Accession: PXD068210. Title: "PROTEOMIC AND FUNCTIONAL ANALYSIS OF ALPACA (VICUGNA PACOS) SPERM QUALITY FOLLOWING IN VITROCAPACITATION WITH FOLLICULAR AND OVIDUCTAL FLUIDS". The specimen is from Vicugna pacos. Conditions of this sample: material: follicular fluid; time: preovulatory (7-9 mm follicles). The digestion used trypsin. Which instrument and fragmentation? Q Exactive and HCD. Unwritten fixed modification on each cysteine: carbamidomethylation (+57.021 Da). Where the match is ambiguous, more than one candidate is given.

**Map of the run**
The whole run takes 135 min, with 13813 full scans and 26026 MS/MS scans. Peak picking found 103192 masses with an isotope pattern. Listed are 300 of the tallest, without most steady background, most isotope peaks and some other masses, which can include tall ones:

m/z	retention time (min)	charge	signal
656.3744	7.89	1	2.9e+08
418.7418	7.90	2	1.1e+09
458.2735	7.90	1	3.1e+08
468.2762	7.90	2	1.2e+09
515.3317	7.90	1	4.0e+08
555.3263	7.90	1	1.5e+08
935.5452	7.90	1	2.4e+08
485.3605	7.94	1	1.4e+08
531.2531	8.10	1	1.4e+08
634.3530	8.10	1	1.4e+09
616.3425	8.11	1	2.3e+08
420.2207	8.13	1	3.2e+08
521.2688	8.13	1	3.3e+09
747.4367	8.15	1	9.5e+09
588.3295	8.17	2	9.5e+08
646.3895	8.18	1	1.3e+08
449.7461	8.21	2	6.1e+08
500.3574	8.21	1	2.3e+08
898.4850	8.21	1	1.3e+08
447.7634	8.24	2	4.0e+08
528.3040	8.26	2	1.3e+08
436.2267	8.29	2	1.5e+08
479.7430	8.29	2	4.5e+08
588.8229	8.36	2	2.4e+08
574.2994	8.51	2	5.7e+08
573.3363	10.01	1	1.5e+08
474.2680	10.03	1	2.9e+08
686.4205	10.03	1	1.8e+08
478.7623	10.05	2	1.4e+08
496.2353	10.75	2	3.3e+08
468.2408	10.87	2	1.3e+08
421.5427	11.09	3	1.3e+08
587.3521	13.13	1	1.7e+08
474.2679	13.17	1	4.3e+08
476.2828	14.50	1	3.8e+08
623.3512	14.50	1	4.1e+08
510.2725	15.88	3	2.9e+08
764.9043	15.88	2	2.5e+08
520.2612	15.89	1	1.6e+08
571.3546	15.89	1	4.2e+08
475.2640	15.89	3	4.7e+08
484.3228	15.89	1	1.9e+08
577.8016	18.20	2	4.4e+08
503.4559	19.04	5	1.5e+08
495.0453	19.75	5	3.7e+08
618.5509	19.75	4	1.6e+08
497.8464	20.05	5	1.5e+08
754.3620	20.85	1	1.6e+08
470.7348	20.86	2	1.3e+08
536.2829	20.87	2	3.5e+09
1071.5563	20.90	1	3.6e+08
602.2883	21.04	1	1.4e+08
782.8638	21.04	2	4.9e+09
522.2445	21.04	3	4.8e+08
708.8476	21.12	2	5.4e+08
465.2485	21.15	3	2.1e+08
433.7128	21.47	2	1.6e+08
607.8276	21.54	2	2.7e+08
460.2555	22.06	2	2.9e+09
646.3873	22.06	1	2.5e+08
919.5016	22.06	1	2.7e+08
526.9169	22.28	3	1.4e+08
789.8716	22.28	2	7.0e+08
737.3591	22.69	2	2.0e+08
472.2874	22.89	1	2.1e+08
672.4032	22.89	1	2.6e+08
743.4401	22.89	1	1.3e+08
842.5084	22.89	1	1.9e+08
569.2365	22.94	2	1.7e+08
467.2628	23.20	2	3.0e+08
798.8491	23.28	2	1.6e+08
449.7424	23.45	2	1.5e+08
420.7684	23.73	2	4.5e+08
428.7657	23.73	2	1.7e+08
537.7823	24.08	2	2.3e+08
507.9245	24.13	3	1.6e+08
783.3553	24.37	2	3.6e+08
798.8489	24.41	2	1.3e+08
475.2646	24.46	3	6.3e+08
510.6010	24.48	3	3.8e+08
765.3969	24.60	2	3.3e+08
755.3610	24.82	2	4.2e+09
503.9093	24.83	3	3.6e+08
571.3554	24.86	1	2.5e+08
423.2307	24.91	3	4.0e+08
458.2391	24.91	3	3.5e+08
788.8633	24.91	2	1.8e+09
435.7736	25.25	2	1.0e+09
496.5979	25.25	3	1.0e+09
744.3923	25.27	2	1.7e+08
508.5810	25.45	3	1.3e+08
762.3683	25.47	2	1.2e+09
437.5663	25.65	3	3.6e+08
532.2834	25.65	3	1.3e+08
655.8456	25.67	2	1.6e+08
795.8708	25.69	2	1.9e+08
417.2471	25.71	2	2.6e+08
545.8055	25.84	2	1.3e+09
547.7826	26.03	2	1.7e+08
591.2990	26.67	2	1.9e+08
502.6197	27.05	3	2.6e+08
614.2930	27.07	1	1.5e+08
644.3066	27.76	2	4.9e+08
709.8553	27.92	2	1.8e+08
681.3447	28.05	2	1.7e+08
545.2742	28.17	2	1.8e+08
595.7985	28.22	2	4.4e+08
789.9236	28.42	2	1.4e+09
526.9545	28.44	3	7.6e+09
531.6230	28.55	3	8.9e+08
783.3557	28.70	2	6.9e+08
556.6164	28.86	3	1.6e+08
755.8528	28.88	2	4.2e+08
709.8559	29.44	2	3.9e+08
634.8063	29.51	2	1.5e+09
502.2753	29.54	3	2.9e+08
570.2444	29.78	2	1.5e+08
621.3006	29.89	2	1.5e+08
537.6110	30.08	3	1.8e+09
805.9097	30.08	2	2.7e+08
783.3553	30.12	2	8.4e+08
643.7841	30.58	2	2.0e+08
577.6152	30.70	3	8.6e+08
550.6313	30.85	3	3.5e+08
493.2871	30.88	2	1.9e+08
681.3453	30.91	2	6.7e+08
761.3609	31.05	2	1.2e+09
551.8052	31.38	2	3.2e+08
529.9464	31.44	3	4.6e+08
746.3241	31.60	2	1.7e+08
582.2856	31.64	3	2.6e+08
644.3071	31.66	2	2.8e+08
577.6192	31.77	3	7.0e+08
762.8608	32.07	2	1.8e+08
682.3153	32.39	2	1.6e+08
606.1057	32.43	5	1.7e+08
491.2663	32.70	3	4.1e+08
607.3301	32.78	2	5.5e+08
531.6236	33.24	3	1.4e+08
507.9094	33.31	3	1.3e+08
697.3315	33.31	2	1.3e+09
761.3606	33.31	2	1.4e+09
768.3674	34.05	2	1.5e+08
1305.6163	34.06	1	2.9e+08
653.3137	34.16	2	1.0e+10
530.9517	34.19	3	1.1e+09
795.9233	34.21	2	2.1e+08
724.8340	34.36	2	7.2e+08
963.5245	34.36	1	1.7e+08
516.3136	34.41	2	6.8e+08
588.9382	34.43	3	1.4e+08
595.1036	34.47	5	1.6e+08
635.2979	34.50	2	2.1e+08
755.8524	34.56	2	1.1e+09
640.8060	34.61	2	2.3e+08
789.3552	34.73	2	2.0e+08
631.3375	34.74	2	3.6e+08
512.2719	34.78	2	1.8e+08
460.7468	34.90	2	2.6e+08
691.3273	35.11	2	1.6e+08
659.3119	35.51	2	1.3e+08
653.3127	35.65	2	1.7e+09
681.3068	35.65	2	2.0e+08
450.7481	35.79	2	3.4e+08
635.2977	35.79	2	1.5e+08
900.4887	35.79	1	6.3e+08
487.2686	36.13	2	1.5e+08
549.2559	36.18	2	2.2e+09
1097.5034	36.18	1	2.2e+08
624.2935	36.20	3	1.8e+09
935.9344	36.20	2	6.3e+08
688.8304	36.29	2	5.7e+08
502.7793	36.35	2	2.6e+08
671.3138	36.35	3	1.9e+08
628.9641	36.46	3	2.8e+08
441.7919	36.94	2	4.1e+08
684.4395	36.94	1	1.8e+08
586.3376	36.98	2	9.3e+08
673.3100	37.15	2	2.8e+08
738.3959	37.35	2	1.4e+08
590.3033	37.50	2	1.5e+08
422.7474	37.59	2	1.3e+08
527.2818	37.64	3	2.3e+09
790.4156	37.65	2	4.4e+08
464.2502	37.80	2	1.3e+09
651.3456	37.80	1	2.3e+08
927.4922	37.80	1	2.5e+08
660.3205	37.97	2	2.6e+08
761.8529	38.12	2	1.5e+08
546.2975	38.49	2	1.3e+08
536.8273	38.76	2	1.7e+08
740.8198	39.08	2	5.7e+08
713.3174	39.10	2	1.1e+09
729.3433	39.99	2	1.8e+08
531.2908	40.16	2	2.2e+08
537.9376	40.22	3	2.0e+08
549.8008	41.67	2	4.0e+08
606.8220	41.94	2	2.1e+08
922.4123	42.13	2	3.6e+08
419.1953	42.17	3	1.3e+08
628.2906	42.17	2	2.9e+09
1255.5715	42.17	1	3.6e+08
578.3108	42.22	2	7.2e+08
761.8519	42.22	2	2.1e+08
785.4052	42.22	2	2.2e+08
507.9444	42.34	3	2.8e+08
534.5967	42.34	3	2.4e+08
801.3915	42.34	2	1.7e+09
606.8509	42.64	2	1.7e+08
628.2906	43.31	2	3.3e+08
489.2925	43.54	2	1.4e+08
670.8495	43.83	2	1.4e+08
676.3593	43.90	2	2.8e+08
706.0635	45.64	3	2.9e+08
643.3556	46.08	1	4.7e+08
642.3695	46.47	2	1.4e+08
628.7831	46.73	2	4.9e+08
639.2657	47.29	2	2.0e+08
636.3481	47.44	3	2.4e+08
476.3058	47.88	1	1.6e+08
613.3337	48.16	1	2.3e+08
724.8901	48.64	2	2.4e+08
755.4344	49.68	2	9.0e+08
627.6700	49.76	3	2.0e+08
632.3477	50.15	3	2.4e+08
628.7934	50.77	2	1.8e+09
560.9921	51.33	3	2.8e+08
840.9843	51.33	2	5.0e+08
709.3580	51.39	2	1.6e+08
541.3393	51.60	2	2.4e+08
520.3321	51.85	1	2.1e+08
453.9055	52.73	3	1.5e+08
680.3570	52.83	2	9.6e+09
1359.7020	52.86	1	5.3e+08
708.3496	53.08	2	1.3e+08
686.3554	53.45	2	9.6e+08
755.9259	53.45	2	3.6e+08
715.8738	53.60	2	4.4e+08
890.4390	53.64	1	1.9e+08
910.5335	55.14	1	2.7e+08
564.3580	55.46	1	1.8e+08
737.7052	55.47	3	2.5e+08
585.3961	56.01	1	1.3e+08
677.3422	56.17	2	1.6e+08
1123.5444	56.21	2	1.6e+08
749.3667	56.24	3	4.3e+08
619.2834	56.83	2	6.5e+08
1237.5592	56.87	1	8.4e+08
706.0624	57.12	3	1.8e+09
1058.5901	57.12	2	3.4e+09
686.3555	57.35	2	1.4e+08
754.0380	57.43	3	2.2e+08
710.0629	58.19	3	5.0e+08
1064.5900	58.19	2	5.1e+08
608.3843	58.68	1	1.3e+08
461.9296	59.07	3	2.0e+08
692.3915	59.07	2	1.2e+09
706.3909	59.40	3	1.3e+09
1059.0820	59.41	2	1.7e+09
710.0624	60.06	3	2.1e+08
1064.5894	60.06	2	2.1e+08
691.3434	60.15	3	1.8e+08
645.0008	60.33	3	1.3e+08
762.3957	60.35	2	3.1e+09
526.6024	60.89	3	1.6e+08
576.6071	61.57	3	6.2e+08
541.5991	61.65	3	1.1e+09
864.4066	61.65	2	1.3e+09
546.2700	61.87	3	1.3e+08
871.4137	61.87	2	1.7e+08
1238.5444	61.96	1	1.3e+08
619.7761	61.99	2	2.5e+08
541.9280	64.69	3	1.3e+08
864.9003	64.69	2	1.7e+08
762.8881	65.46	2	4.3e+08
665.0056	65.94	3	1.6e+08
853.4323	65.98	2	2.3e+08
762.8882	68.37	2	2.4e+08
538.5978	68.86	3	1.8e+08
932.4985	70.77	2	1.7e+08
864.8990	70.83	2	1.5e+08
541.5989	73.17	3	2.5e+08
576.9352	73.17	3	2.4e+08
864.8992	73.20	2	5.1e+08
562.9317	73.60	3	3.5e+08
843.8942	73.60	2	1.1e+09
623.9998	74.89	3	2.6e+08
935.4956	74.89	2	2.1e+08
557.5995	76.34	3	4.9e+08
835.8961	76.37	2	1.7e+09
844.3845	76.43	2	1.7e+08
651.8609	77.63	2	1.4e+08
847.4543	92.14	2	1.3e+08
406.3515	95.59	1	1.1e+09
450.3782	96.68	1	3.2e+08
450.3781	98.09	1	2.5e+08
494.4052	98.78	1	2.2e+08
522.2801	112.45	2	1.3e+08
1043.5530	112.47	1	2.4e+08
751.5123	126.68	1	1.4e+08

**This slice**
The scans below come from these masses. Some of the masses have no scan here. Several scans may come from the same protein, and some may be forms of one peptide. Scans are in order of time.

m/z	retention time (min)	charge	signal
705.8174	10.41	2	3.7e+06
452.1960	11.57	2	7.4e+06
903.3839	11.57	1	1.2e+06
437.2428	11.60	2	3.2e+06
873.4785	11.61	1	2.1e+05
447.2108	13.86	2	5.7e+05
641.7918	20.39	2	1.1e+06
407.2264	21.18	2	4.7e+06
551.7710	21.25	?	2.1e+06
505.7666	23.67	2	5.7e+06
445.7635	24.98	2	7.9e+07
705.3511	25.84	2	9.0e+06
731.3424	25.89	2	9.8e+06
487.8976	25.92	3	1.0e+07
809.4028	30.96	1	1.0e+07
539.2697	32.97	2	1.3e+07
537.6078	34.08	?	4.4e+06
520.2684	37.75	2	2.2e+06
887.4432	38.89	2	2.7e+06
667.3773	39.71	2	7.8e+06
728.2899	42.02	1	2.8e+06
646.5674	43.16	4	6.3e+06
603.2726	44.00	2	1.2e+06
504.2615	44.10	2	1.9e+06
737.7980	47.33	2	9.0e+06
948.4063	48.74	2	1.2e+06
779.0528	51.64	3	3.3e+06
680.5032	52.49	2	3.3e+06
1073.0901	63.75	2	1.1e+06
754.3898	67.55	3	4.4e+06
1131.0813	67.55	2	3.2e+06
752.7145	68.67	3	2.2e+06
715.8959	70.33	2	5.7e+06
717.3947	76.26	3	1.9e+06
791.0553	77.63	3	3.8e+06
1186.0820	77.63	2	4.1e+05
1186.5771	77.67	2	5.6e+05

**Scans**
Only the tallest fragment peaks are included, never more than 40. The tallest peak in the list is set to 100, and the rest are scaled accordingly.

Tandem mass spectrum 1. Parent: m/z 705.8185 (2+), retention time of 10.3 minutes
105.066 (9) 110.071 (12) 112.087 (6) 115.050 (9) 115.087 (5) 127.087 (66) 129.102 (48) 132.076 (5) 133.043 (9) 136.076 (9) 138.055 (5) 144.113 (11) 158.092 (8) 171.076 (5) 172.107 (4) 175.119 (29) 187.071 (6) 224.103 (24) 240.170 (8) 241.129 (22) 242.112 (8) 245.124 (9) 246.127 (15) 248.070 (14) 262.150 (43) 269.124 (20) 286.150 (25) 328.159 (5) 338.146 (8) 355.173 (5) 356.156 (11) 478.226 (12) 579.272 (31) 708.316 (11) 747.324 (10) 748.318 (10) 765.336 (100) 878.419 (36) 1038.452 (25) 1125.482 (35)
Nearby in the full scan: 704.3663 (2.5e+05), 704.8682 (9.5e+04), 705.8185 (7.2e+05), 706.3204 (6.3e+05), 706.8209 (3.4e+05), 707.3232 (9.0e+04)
Matches:
1. GGK(carb)SCIGETSESR - 0.65
2. (carb)-GGKSCIGETSESR - 0.25
From: Complement component C7 (C7, A0ABM5D1R9)
Identified fragments, taking the likeliest candidate:
765.336 y7
262.150 y2
878.419 y8
1125.482 y10
579.272 y5
175.119 y1
286.150 b3
1038.452 y9
269.124 b3-NH3
248.070 int. SC
478.226 y4
356.156 b4-NH3
708.316 y6
747.324 y7-H2O
133.043 Imm-C(cam)
245.124 y2-NH3
115.050 b2
158.092 y1-NH3
187.071 int. GE
112.087 Imm-R-NH3
355.173 b4-H2O

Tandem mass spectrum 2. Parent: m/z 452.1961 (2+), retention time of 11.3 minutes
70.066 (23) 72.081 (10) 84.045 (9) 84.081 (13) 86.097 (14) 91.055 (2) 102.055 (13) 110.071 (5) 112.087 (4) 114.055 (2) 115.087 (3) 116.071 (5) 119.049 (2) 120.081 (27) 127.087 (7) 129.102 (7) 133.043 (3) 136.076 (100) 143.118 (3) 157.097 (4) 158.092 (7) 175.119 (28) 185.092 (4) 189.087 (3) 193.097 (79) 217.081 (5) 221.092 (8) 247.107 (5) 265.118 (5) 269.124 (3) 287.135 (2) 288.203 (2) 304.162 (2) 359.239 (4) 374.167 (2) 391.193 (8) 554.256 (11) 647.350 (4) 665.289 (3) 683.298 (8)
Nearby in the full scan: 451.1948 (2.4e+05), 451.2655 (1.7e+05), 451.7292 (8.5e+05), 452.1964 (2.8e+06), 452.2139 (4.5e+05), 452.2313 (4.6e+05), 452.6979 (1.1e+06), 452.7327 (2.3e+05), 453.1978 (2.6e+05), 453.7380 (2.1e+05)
Matches:
1. GYEYSER - 0.98
From: Complement factor H isoform X1 (LOC102543113, A0ABM5C875)
Identified fragments:
136.076 Imm-Y
193.097 a2
175.119 y1
102.055 Imm-E
554.256 y4
84.045 Imm-E-H2O
683.298 y5
221.092 b2
391.193 y3
158.092 y1-NH3
217.081 int. SE
112.087 Imm-R-NH3
189.087 int. SE-CO
665.289 y5-H2O
304.162 y2
374.167 y3-NH3
287.135 y2-NH3

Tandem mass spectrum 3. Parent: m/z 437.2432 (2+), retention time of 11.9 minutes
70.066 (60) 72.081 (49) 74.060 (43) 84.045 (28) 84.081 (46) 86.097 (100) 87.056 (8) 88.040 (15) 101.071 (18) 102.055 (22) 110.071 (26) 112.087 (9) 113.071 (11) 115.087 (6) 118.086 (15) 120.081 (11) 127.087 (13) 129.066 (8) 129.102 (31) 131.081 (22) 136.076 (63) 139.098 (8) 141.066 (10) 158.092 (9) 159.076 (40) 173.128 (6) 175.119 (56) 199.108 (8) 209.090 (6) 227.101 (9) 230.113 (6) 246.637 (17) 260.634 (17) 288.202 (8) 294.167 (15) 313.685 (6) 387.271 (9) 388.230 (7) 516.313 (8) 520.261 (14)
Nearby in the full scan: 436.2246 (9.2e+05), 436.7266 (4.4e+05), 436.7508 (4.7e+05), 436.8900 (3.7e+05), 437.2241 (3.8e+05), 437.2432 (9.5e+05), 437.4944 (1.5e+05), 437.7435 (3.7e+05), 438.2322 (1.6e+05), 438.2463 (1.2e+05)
Matches:
1. TGAQEVLR - 0.99
From: Gelsolin (GSN, A0A6I9I8Z0)
Identified fragments:
86.097 Imm-L/I
175.119 y1
72.081 Imm-V
74.060 a1
159.076 b2
84.045 Imm-E-H2O
102.055 Imm-E
131.081 a2
101.071 Imm-Q
141.066 b2-H2O
158.092 y1-NH3
112.087 Imm-R-NH3
387.271 y3
516.313 y4
288.202 y2
129.066 int. GA
313.685 y5-H2O++
230.113 b3

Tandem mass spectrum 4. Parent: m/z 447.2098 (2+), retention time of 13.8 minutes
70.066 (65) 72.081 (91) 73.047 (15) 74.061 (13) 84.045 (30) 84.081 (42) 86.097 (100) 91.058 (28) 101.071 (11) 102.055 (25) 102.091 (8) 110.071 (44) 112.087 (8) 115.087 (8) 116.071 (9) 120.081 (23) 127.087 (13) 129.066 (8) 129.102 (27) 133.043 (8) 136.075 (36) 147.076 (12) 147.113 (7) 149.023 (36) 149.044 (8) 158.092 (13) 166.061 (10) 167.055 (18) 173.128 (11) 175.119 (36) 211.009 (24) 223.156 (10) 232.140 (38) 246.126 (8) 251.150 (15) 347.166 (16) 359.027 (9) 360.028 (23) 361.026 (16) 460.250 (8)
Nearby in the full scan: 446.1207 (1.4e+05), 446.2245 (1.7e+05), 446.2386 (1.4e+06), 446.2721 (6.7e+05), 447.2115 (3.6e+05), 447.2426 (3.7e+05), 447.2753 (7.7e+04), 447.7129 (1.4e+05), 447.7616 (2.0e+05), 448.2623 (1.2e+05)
Matches:
1. SSVCIN(deam)GR - 0.50
From: Complement factor H isoform X1 (LOC102543113, A0ABM5C875), if the peptide is right
Identified fragments:
86.097 Imm-L/I
72.081 Imm-V
232.140 y2
175.119 y1
347.166 y3
158.092 y1-NH3
147.076 a2
112.087 Imm-R-NH3
133.043 Imm-C(cam)
460.250 y4

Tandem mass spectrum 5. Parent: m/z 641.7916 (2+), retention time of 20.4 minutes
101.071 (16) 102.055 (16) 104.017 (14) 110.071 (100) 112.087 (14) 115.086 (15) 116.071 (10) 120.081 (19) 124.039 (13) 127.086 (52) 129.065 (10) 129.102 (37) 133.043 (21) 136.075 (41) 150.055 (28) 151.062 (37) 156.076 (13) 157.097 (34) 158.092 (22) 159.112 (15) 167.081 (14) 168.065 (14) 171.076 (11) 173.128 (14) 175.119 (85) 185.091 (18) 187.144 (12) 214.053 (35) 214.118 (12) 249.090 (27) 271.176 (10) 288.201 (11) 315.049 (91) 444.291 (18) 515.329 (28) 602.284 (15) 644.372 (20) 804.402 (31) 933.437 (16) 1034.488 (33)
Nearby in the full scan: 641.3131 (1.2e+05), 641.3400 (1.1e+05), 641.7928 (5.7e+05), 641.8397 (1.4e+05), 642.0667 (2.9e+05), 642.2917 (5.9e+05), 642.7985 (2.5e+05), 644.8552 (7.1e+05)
Matches:
1. TM(ox)TECEAGVLR - 0.99
From: Complement component C7 (C7, A0ABM5D1R9)
Identified fragments:
175.119 y1
1034.488 y9
804.402 y7
515.329 y5
249.090 b2
158.092 y1-NH3
133.043 Imm-C(cam)
644.372 y6
444.291 y4
185.091 b2-CH4SO
102.055 Imm-E
933.437 y8
112.087 Imm-R-NH3
288.201 y2
271.176 y2-NH3

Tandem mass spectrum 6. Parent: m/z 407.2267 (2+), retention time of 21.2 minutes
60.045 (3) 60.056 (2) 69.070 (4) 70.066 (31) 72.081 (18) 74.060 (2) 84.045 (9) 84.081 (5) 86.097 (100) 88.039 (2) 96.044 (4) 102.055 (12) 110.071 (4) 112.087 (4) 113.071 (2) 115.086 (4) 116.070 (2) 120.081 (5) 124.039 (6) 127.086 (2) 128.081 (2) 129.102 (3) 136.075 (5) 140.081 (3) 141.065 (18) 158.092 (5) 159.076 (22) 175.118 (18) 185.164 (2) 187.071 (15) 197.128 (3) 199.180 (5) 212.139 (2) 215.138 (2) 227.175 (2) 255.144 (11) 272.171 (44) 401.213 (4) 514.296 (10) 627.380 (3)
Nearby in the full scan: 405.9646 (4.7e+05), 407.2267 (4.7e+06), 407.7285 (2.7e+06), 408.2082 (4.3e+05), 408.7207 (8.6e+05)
Matches:
1. GEILEPR - 0.98
From: Complement factor H isoform X1 (LOC102543113, A0ABM5C875)
Identified fragments:
86.097 Imm-L/I
272.171 y2
70.066 Imm-P
159.076 a2
175.118 y1
187.071 b2
102.055 Imm-E
255.144 y2-NH3
514.296 y4
84.045 Imm-E-H2O
199.180 int. IL-CO
158.092 y1-NH3
401.213 y3
112.087 Imm-R-NH3
627.380 y5
227.175 int. IL

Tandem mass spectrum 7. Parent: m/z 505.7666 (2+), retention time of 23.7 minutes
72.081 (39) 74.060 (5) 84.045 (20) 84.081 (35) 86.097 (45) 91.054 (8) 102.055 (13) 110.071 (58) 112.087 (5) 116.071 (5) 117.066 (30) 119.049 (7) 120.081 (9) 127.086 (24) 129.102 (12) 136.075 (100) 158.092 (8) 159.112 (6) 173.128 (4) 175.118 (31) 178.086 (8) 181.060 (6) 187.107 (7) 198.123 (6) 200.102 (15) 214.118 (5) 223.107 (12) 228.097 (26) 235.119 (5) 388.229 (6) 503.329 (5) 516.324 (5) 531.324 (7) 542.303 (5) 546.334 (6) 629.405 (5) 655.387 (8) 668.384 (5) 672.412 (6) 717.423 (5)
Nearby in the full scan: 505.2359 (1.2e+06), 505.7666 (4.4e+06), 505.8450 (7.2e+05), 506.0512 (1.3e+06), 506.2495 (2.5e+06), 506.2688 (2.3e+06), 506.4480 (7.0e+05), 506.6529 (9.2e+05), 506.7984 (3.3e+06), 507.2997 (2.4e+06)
Matches: not identified

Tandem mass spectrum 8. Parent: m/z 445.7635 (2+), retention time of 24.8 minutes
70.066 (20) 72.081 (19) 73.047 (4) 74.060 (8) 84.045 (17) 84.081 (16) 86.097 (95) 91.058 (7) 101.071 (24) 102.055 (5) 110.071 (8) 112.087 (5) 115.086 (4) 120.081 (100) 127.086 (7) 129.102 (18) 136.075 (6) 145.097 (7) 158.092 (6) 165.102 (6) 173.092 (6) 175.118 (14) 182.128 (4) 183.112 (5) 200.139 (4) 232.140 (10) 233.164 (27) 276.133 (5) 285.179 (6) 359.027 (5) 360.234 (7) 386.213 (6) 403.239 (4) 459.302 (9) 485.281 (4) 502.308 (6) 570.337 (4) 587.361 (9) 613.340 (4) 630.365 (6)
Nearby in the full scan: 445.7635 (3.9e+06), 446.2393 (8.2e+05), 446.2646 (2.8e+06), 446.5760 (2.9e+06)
Matches:
1. LFQVK(carb)GR - 0.50
2. (carb)-LFQVKGR - 0.20
From: Gelsolin (GSN, A0A6I9I8Z0), if the peptide is right
Identified fragments, taking the likeliest candidate:
120.081 Imm-F
86.097 Imm-L/I
233.164 a2
101.071 Imm-Q
72.081 Imm-V
84.045 Imm-Q-NH3
175.118 y1
232.140 y2
502.308 y4
158.092 y1-NH3
386.213 y3-NH3
630.365 y5
276.133 int. FQ
112.087 Imm-R-NH3
613.340 y5-NH3
485.281 y4-NH3
403.239 y3

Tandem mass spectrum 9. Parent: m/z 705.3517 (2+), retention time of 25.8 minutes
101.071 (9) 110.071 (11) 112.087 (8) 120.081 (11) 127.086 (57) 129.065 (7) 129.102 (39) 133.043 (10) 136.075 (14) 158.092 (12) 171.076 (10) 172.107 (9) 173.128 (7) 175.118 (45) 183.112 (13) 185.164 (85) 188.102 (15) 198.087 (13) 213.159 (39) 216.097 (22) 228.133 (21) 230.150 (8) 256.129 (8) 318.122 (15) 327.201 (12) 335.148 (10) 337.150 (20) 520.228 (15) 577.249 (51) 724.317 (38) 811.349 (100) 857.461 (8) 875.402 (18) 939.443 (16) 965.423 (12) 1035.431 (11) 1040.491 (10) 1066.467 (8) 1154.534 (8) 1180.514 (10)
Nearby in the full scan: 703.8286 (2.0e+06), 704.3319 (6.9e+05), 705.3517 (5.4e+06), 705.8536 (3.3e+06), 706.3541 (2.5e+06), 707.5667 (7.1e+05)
Matches:
1. VLNTK(carb)SFGGQCR - 0.50
2. (carb)-VLNTKSFGGQCR - 0.25
From: Complement component C7 (C7, A0ABM5D1R9), if the peptide is right
Identified fragments, taking the likeliest candidate:
811.349 y7
185.164 a2
577.249 y5
175.118 y1
213.159 b2
724.317 y6
216.097 int. NT
228.133 int. LN
520.228 y4
318.122 y2-NH3
188.102 int. NT-CO
198.087 int. NT-H2O
327.201 b3
158.092 y1-NH3
965.423 y8-NH3
120.081 Imm-F
1180.514 y10-NH3
133.043 Imm-C(cam)
335.148 y2
101.071 Imm-Q
112.087 Imm-R-NH3
1066.467 y9-NH3

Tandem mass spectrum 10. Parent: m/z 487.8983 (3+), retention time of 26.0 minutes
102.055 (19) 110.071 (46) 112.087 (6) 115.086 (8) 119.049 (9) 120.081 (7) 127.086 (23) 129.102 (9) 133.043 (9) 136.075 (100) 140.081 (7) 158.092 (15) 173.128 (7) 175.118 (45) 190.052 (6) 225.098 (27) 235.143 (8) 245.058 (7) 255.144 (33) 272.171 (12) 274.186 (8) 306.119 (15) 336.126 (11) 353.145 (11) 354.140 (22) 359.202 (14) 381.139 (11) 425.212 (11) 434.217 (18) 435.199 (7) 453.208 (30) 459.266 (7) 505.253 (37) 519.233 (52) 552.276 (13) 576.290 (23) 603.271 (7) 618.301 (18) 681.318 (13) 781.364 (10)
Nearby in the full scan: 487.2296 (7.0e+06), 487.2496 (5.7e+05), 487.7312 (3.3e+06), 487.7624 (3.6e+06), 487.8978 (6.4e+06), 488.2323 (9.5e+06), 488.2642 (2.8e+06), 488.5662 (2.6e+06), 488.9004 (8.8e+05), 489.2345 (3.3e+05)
Matches:
1. HSEVVEYVCSPR - 0.99
From: Complement factor H isoform X1 (LOC102543113, A0ABM5C875)
Identified fragments:
136.075 Imm-Y
519.233 y4
110.071 Imm-H
175.118 y1
255.144 y2-NH3
453.208 b4
225.098 b2
354.140 b3
102.055 Imm-E
618.301 y5
158.092 y1-NH3
359.202 y3
681.318 b6
552.276 b5
272.171 y2
425.212 a4
336.126 b3-H2O
781.364 y6
133.043 Imm-C(cam)
435.199 b4-H2O
112.087 Imm-R-NH3

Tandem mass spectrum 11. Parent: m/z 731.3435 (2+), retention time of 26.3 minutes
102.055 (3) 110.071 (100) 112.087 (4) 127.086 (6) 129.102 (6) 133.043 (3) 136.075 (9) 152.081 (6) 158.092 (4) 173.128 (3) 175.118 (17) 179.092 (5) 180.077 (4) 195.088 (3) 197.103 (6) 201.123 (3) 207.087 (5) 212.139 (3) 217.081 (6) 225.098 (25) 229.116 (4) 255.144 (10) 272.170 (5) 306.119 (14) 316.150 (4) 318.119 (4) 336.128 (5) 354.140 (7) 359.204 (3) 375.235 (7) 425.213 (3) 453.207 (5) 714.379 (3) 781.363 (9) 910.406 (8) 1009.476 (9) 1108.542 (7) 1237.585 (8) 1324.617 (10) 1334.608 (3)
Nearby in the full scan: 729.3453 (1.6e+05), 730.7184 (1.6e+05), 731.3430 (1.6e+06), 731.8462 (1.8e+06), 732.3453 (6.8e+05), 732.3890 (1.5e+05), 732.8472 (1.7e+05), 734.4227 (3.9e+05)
Same neutral mass as scan 10, in a different charge state and at about the same time. Shared peaks include scan 10's b2, b3, b4, y1, y2, y3 and y6.
Matches:
1. HSEVVEYVCSPR - 0.99
From: Complement factor H isoform X1 (LOC102543113, A0ABM5C875)
Identified fragments:
110.071 Imm-H
225.098 b2
175.118 y1
1324.617 y11
255.144 y2-NH3
136.075 Imm-Y
1009.476 y8
781.363 y6
910.406 y7
1237.585 y10
354.140 b3
1108.542 y9
197.103 a2
217.081 int. SE
453.207 b4
272.170 y2
336.128 b3-H2O
207.087 b2-H2O
158.092 y1-NH3
316.150 int. SEV
112.087 Imm-R-NH3
229.116 int. EV
201.123 int. EV-CO
359.204 y3
102.055 Imm-E
425.213 a4
133.043 Imm-C(cam)

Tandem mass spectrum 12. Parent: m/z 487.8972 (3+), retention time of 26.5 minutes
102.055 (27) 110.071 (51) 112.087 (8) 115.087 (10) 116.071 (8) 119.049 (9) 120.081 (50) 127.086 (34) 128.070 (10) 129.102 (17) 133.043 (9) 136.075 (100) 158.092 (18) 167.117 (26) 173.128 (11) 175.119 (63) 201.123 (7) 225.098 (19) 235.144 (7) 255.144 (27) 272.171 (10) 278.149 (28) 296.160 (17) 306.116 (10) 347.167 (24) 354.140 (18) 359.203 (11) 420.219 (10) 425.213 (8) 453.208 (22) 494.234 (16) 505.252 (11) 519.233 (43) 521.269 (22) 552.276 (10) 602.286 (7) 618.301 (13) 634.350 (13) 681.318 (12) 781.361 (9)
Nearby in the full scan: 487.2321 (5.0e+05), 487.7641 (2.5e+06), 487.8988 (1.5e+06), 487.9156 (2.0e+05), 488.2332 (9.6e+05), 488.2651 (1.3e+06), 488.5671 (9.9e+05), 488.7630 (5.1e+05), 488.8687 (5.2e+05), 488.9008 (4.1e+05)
Same neutral mass as scan 11, at another charge and at about the same time. Shared peaks include scan 11's b2, b3, b4, y1, y2, y3 and y6.
Matches:
1. HSEVVEYVCSPR - 0.99
From: Complement factor H isoform X1 (LOC102543113, A0ABM5C875)
Identified fragments:
136.075 Imm-Y
175.119 y1
110.071 Imm-H
519.233 y4
255.144 y2-NH3
102.055 Imm-E
453.208 b4
225.098 b2
354.140 b3
158.092 y1-NH3
618.301 y5
681.318 b6
359.203 y3
552.276 b5
272.171 y2
781.361 y6
133.043 Imm-C(cam)
112.087 Imm-R-NH3
425.213 a4

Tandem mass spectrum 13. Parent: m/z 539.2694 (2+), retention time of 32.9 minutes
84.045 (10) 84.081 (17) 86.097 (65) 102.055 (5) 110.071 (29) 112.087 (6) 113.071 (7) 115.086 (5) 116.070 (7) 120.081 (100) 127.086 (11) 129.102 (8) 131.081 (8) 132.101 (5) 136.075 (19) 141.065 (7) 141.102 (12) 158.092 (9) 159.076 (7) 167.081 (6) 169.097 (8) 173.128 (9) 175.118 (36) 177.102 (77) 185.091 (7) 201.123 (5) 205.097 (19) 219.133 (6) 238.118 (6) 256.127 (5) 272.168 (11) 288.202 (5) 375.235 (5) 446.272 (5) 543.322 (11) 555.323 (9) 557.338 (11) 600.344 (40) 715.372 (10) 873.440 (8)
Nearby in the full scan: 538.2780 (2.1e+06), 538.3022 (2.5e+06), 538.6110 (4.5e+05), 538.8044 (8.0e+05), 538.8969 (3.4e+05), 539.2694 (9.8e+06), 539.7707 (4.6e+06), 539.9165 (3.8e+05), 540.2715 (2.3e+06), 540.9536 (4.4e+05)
Matches:
1. GFGTDGPASIR - 0.99
From: Complement factor H isoform X1 (LOC102543113, A0ABM5C875)
Identified fragments:
120.081 Imm-F
177.102 a2
86.097 Imm-L/I
600.344 y6
175.118 y1
205.097 b2
141.102 int. PA-CO
543.322 y5
272.168 y5++
715.372 y7
173.128 int. SI-CO
158.092 y1-NH3
873.440 y9
131.081 int. GT-CO
169.097 int. PA
159.076 int. GT
141.065 int. GT-H2O
112.087 Imm-R-NH3
238.118 int. PAS-H2O
256.127 int. PAS
446.272 y4
375.235 y3
288.202 y2
201.123 int. SI

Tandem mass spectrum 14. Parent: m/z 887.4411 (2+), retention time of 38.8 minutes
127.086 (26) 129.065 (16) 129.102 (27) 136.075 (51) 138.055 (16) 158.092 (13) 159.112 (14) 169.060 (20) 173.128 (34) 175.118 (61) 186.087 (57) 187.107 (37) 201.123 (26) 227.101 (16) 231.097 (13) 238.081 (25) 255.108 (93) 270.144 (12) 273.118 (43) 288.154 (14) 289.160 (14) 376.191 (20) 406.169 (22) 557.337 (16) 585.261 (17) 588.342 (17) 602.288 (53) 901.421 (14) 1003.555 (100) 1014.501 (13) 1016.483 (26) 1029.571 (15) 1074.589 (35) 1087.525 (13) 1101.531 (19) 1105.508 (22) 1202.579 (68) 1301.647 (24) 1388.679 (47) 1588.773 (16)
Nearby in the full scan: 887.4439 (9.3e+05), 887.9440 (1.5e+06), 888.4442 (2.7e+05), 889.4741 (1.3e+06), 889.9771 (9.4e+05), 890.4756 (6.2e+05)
Matches:
1. GQSISVTSIRPCATEAP - 0.98
From: Complement component C7 (C7, A0ABM5D1R9)
Identified fragments:
255.108 b3-H2O
1202.579 y11
186.087 b2
1388.679 y13
273.118 b3
187.107 y2
173.128 int. SI-CO
201.123 int. SI
1301.647 y12
169.060 b2-NH3
1101.531 y10
1029.571 b10
288.154 int. SIS
901.421 y8
158.092 a2
1014.501 y9
231.097 int. TE
270.144 int. SIS-H2O

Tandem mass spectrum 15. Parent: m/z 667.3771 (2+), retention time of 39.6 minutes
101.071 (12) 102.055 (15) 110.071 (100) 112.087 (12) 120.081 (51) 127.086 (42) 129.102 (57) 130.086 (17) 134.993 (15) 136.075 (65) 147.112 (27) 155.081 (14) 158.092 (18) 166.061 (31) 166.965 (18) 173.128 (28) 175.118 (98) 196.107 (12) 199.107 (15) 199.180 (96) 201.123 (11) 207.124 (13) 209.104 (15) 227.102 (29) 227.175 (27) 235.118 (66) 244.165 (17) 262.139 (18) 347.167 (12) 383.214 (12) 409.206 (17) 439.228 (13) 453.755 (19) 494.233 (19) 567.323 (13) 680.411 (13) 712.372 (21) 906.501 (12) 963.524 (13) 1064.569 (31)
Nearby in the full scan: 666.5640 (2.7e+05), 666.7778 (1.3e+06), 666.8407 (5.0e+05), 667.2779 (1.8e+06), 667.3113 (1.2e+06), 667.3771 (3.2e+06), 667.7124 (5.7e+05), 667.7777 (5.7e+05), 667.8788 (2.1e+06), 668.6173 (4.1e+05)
Matches: unidentified

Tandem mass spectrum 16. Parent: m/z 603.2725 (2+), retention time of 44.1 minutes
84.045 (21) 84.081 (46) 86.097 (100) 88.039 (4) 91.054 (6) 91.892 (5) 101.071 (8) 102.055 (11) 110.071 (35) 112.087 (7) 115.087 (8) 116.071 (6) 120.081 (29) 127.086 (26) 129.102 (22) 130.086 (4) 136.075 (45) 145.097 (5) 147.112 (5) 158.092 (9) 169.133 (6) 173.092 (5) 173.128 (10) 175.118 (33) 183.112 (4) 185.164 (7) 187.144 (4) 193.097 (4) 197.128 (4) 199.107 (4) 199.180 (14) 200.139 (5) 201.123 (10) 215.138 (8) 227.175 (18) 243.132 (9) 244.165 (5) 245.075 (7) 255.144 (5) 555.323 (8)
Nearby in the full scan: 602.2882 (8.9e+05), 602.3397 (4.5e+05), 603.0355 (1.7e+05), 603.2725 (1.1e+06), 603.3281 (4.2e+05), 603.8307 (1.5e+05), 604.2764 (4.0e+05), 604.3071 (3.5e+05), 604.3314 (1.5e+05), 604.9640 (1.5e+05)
Matches: unassigned

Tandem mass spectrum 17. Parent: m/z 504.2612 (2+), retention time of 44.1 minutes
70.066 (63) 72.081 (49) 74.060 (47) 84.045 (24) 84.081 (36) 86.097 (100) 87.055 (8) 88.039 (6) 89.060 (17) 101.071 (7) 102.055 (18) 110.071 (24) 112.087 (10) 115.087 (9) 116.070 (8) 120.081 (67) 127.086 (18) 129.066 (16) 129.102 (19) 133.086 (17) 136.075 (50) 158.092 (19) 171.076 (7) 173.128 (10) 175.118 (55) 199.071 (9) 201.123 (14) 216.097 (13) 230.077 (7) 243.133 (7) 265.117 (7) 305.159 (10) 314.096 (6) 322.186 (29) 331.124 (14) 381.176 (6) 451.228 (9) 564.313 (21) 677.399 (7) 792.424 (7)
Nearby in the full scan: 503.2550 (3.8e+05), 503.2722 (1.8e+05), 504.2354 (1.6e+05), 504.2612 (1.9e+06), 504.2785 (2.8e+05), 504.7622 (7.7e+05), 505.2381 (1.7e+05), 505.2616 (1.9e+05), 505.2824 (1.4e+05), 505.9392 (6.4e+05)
Matches:
1. TNDIIEFR - 0.99
From: Complement factor H isoform X1 (LOC102543113, A0ABM5C875)
Identified fragments:
86.097 Imm-L/I
120.081 Imm-F
175.118 y1
74.060 a1
322.186 y2
84.045 Imm-E-H2O
564.313 y4
158.092 y1-NH3
102.055 Imm-E
331.124 b3
216.097 b2
305.159 y2-NH3
112.087 Imm-R-NH3
451.228 y3
199.071 b2-NH3
87.055 Imm-N
230.077 int. ND
792.424 y6
243.133 int. IE
677.399 y5
314.096 b3-NH3
88.039 Imm-D

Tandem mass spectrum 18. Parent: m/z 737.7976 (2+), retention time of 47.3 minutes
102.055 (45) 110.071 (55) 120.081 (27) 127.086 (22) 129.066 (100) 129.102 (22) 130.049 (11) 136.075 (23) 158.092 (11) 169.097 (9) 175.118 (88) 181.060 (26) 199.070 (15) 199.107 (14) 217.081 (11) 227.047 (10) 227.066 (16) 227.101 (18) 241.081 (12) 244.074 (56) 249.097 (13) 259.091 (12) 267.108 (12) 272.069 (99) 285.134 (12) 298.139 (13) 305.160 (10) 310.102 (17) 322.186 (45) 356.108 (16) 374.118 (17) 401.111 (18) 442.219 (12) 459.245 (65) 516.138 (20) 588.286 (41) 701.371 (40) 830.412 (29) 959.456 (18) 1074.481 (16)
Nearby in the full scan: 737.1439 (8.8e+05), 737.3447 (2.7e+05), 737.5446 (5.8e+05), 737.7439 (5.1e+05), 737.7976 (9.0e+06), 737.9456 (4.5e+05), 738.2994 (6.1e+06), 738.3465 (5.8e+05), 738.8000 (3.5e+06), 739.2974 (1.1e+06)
Matches:
1. (pyro)-QCEDEELEHFR - 0.99
From: Complement component C7 (C7, A0ABM5D1R9)
Identified fragments:
272.069 b2
175.118 y1
459.245 y3
244.074 a2
110.071 Imm-H
322.186 y2
102.055 Imm-E
588.286 y4
701.371 y5
830.412 y6
120.081 Imm-F
516.138 b4
401.111 b3
959.456 y7
374.118 int. EDE
1074.481 y8
356.108 int. EDE-H2O
249.097 int. EH-H2O
442.219 y3-NH3
267.108 int. EH
259.091 int. EE
285.134 int. HF
241.081 int. EE-H2O
158.092 y1-NH3
305.160 y2-NH3

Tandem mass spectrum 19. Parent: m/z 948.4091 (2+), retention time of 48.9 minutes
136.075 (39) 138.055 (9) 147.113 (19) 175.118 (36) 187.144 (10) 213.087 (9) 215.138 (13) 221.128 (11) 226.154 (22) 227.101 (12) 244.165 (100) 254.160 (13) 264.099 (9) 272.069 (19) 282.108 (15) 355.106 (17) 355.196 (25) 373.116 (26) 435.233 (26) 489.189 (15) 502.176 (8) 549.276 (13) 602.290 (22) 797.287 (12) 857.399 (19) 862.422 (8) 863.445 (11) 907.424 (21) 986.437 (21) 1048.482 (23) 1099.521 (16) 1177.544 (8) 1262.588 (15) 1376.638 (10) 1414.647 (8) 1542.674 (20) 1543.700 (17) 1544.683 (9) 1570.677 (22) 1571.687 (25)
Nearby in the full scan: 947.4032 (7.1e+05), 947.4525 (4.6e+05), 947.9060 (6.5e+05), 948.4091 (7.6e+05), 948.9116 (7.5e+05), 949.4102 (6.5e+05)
Matches:
1. (pyro)-QCTFNYLENGHNPYR - 0.99
From: Complement factor H isoform X1 (LOC102543113, A0ABM5C875)
Identified fragments:
136.075 Imm-Y
175.118 y1
435.233 y3
373.116 b3
986.437 y8
272.069 b2
857.399 y7
355.106 b3-H2O
1099.521 y9
1262.588 y10
549.276 y4
797.287 b6
1376.638 y11
502.176 b4-H2O

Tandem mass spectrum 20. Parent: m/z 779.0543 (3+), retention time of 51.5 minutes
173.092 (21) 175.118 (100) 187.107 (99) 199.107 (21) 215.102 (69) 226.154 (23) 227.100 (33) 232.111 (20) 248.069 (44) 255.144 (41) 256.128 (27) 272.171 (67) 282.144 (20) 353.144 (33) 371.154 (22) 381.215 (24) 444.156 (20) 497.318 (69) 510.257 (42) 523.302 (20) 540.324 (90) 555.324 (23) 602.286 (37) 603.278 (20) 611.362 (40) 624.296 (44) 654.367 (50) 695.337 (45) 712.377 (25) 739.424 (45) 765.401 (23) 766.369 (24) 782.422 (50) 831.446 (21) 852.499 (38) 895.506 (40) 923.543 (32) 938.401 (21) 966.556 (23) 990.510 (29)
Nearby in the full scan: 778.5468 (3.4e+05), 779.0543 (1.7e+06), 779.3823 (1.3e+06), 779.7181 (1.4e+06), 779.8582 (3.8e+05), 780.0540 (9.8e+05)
Matches: no reliable match

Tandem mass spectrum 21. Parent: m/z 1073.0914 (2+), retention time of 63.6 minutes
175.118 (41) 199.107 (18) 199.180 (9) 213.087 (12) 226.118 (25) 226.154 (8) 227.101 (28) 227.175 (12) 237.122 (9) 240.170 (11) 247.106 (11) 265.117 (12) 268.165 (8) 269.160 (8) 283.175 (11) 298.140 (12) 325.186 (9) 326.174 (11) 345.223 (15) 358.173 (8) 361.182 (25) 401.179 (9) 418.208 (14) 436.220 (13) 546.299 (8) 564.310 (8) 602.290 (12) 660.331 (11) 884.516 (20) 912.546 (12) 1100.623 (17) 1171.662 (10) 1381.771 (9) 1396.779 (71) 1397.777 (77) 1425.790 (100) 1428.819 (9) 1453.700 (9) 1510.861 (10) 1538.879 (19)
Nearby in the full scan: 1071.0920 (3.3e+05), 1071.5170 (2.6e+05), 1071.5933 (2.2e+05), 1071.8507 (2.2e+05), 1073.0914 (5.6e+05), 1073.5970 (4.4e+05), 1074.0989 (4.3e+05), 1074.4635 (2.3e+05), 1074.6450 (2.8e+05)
Matches: unknown

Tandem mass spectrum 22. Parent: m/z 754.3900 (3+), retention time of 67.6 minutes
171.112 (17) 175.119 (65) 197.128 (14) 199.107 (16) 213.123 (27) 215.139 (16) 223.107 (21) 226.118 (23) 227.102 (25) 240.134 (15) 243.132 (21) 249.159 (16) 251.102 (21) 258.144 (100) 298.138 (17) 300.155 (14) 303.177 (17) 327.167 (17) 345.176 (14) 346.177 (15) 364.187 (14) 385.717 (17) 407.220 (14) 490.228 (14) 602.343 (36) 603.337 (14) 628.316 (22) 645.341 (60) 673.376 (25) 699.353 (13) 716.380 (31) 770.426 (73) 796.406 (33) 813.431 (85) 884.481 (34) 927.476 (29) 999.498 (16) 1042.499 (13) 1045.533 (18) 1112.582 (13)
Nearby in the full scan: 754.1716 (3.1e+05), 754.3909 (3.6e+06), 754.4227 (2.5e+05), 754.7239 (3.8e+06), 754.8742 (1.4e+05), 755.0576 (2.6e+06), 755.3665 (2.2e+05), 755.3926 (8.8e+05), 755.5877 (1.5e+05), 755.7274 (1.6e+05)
Matches:
1. SGLVSGLSYLELDNPAGNK(carb)QR - 0.40
From: Complement component C7 (C7, A0ABM5D1R9), if the peptide is right
Identified fragments:
258.144 b3
813.431 y7
175.119 y1
645.341 y5
796.406 y7-NH3
716.380 y6
927.476 y8
226.118 int. PAG
628.316 y5-NH3
243.132 int. LE
223.107 int. SY-CO
251.102 int. SY
171.112 int. GL
303.177 y2
215.139 int. LE-CO
240.134 b3-H2O
346.177 int. LSY-H2O
364.187 int. LSY
345.176 int. SGLS
407.220 y7++
699.353 y12++
1042.499 y9

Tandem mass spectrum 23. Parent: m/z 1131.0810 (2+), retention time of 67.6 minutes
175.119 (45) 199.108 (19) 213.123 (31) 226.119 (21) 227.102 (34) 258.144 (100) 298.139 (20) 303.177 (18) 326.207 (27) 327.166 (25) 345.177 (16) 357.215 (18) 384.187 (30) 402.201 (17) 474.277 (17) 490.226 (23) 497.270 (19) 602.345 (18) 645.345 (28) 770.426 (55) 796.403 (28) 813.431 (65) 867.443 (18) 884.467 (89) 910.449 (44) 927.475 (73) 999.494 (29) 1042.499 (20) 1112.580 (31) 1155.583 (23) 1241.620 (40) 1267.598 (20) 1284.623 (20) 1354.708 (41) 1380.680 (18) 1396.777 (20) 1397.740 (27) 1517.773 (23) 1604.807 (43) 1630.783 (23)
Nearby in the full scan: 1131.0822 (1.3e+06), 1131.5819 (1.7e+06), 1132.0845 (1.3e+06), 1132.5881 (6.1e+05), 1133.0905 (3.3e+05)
Matches: no confident match

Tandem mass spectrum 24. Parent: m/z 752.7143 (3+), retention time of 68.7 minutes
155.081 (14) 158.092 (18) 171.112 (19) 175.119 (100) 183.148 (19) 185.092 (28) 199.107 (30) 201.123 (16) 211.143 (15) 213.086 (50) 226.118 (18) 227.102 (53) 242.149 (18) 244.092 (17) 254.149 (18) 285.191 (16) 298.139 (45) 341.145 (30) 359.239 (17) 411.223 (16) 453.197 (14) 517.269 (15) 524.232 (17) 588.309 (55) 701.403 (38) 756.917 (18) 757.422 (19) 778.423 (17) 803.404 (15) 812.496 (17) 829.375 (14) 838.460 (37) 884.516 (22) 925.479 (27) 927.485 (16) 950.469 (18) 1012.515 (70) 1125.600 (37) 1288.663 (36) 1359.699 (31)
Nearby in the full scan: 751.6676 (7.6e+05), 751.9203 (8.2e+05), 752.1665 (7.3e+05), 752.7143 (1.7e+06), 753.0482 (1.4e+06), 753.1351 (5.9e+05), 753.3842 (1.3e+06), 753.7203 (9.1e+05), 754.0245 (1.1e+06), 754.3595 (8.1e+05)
Matches:
1. PDQTDGLGLAYLSSHIANVER - 0.99
From: Gelsolin (GSN, A0A6I9I8Z0)
Identified fragments:
175.119 y1
1012.515 y9
588.309 y5
213.086 b2
1125.600 y10
1288.663 y11
1359.699 y12
341.145 b3
185.092 a2
925.479 y8
171.112 int. GL
158.092 y1-NH3
242.149 int. GLA
244.092 int. DQ
201.123 int. LS
517.269 y4

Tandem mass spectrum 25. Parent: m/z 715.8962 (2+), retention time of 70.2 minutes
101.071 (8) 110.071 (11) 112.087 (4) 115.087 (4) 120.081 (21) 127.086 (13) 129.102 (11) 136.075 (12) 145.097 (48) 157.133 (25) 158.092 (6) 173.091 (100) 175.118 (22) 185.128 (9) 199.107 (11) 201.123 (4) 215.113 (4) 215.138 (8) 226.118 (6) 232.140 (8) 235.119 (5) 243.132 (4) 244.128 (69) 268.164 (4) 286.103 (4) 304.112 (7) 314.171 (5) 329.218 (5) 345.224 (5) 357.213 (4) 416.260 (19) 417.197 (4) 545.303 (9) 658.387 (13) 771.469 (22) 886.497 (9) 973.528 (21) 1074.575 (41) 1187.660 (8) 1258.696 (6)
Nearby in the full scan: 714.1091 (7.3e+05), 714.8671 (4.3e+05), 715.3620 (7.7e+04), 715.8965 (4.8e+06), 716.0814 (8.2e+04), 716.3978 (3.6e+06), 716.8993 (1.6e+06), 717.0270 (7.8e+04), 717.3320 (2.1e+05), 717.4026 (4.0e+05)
Matches:
1. TAAITSDILEALGR - 0.99
From: Periostin (POSTN, A0A6I9IEU4)
Identified fragments:
173.091 b2
244.128 b3
145.097 a2
1074.575 y10
157.133 int. AI-CO
175.118 y1
771.469 y7
973.528 y9
416.260 y4
658.387 y6
185.128 int. AI
1187.660 y11
215.138 int. IT
232.140 y2
304.112 int. TSD
226.118 b3-H2O
158.092 y1-NH3
1258.696 y12
314.171 int. LEA
345.224 y3
329.218 a4
417.197 int. ITSD
357.213 b4
215.113 y2-NH3
243.132 int. LE
112.087 Imm-R-NH3
286.103 int. TSD-H2O

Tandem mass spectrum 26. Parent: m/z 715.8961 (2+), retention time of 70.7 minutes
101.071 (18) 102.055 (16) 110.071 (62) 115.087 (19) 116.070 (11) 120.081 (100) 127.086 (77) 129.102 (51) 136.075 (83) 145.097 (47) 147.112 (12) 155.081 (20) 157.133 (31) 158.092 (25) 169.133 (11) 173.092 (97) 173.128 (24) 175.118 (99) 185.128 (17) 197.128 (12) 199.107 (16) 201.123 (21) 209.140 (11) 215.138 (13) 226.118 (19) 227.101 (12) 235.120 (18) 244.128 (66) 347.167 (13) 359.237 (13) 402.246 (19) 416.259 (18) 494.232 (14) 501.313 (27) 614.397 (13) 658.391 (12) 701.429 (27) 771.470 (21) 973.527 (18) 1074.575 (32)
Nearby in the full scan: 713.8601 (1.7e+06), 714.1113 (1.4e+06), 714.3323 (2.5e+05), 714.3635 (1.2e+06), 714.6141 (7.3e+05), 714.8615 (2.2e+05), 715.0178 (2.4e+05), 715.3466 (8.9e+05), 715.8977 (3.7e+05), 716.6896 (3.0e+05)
Same precursor as scan 25. The peaks in common include scan 25's b2, b3, y1, y4, y6, y7, y9 and y10.
Matches:
1. TAAITSDILEALGR - 0.99
From: Periostin (POSTN, A0A6I9IEU4)
Identified fragments:
175.118 y1
173.092 b2
244.128 b3
145.097 a2
1074.575 y10
158.092 y1-NH3
771.470 y7
155.081 b2-H2O
226.118 b3-H2O
416.259 y4
973.527 y9
102.055 Imm-E
658.391 y6

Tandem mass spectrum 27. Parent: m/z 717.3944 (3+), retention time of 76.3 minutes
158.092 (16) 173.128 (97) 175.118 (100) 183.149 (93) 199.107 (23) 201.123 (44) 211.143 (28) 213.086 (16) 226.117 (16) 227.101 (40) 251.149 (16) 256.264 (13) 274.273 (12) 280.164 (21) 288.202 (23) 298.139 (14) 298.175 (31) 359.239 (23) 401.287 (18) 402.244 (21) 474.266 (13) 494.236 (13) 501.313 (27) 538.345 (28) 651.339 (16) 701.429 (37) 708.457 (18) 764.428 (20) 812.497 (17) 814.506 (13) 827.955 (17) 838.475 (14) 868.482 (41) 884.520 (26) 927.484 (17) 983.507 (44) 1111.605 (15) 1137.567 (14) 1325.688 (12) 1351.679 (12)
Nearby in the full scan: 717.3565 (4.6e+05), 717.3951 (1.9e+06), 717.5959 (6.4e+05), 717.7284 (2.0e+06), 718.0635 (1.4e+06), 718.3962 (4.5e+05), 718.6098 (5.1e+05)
Matches: no reliable match

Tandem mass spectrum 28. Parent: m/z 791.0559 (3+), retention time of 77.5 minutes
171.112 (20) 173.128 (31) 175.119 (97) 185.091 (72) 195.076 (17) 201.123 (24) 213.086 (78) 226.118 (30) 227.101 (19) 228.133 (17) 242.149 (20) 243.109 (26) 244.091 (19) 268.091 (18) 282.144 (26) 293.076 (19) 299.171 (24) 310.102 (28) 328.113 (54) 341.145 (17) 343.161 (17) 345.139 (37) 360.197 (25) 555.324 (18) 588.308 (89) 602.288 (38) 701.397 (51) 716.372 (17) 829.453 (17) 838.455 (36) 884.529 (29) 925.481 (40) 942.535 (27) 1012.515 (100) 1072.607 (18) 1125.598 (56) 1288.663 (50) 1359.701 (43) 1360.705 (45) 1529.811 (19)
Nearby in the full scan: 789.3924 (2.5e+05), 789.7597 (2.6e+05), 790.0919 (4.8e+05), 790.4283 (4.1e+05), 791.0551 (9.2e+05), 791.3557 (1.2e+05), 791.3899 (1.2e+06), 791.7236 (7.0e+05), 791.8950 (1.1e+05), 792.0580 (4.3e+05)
Relative to scan 24, this peptide measures about 115.02 Da heavier. The peaks in common include scan 24's y1, y5, y8, y9, y10, y11 and y12. Shifted by that mass: scan 24's b2 to 328.113 (b3 here).
Matches:
1. DPDQTDGLGLAYLSSHIANVER - 0.99
From: Gelsolin (GSN, A0A6I9I8Z0)
Identified fragments:
1012.515 y9
175.119 y1
588.308 y5
213.086 b2
185.091 a2
1125.598 y10
328.113 b3
701.397 y6
1288.663 y11
1360.705 y12 isotope
1359.701 y12
925.481 y8
345.139 int. DQT
838.455 y7
173.128 int. LS-CO
310.102 b3-H2O
299.171 int. IAN
201.123 int. LS
242.149 int. GLA
171.112 int. GL
244.091 int. DQ
1529.811 y14
341.145 int. PDQ
195.076 b2-H2O
343.161 int. NVE
228.133 int. GLG

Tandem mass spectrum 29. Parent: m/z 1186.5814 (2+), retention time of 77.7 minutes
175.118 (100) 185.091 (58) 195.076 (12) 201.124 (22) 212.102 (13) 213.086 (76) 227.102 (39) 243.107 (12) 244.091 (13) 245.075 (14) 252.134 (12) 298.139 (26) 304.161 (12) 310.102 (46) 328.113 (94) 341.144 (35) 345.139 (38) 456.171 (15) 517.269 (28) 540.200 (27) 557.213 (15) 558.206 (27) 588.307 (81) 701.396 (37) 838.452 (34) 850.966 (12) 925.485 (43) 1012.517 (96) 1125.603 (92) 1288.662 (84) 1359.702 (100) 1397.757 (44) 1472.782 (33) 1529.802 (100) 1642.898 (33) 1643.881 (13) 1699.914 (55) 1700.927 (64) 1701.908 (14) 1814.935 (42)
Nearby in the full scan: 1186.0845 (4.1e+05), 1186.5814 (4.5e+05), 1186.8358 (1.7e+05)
Matches:
1. DPDQTDGLGLAYLSSHIANVER via the M+1 peak - 0.99
From: Gelsolin (GSN, A0A6I9I8Z0)
Identified fragments:
1359.702 y12
175.118 y1
1529.802 y14
1012.517 y9
328.113 b3
1125.603 y10
1288.662 y11
588.307 y5
213.086 b2
1700.927 y16 isotope
185.091 a2
1699.914 y16
310.102 b3-H2O
925.485 y8
1814.935 y17
345.139 int. DQT
701.396 y6
341.144 int. PDQ
838.452 y7
1472.782 y13
1642.898 y15
517.269 y4
540.200 b5-NH3
201.124 int. LS
557.213 b5
456.171 b4
244.091 int. DQ
304.161 y2
195.076 b2-H2O

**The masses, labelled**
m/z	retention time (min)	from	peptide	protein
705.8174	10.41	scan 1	GGK(carb)SCIGETSESR (site uncertain)	Complement component C7 (A0ABM5D1R9)
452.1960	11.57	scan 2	GYEYSER	Complement factor H isoform X1 (A0ABM5C875)
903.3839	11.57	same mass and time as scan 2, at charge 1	GYEYSER	Complement factor H isoform X1 (A0ABM5C875)
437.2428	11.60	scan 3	TGAQEVLR	GSN
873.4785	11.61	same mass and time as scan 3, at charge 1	TGAQEVLR	GSN
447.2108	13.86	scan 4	SSVCIN(deam)GR (uncertain)	Complement factor H isoform X1 (A0ABM5C875), if the peptide is right
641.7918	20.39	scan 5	TM(ox)TECEAGVLR	Complement component C7 (A0ABM5D1R9)
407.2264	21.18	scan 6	GEILEPR	Complement factor H isoform X1 (A0ABM5C875)
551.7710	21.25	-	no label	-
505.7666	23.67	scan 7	no label	-
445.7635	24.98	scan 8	LFQVK(carb)GR (uncertain)	GSN, if the peptide is right
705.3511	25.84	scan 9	VLNTK(carb)SFGGQCR (only a guess)	Complement component C7 (A0ABM5D1R9), if the peptide is right
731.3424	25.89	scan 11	HSEVVEYVCSPR	Complement factor H isoform X1 (A0ABM5C875)
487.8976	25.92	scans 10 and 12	HSEVVEYVCSPR	Complement factor H isoform X1 (A0ABM5C875)
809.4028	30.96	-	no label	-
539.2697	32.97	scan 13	GFGTDGPASIR	Complement factor H isoform X1 (A0ABM5C875)
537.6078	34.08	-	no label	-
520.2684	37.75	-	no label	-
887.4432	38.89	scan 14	GQSISVTSIRPCATEAP	Complement component C7 (A0ABM5D1R9)
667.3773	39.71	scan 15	no label	-
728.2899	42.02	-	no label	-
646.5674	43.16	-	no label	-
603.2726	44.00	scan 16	no label	-
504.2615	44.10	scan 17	TNDIIEFR	Complement factor H isoform X1 (A0ABM5C875)
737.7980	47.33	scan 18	(pyro)-QCEDEELEHFR	Complement component C7 (A0ABM5D1R9)
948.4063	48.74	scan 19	(pyro)-QCTFNYLENGHNPYR	Complement factor H isoform X1 (A0ABM5C875)
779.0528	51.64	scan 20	no label	-
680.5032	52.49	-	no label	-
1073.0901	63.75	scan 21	no label	-
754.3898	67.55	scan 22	SGLVSGLSYLELDNPAGNK(carb)QR (only a guess)	Complement component C7 (A0ABM5D1R9), if the peptide is right
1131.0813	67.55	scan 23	no label	-
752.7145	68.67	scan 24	PDQTDGLGLAYLSSHIANVER	GSN
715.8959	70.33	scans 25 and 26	TAAITSDILEALGR	POSTN
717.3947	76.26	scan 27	no label	-
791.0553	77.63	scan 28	DPDQTDGLGLAYLSSHIANVER	GSN
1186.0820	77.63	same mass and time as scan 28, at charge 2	DPDQTDGLGLAYLSSHIANVER	GSN
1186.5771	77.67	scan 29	DPDQTDGLGLAYLSSHIANVER via the M+1 peak	GSN

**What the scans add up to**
- Scans 1, 5, 14 and 18: 4 peptides of Complement component C7 (C7, A0ABM5D1R9). These scans cover residues 531-554, 814-824 and 827-843 of its 843 residues. Scans 9 and 22 may belong here too.
- Scans 2, 6, 10, 11, 12, 13, 17 and 19: 6 peptides of Complement factor H isoform X1 (LOC102543113, A0ABM5C875). These scans cover residues 239-245, 385-399, 650-661, 891-897, 971-981 and 1201-1208 of its 1237 residues. Scan 4 may belong here too.
- Scans 3, 24, 28 and 29: 3 peptides of Gelsolin (GSN, A0A6I9I8Z0). These scans cover residues 401-422 and 619-626 of its 785 residues. Scan 8 may belong here too.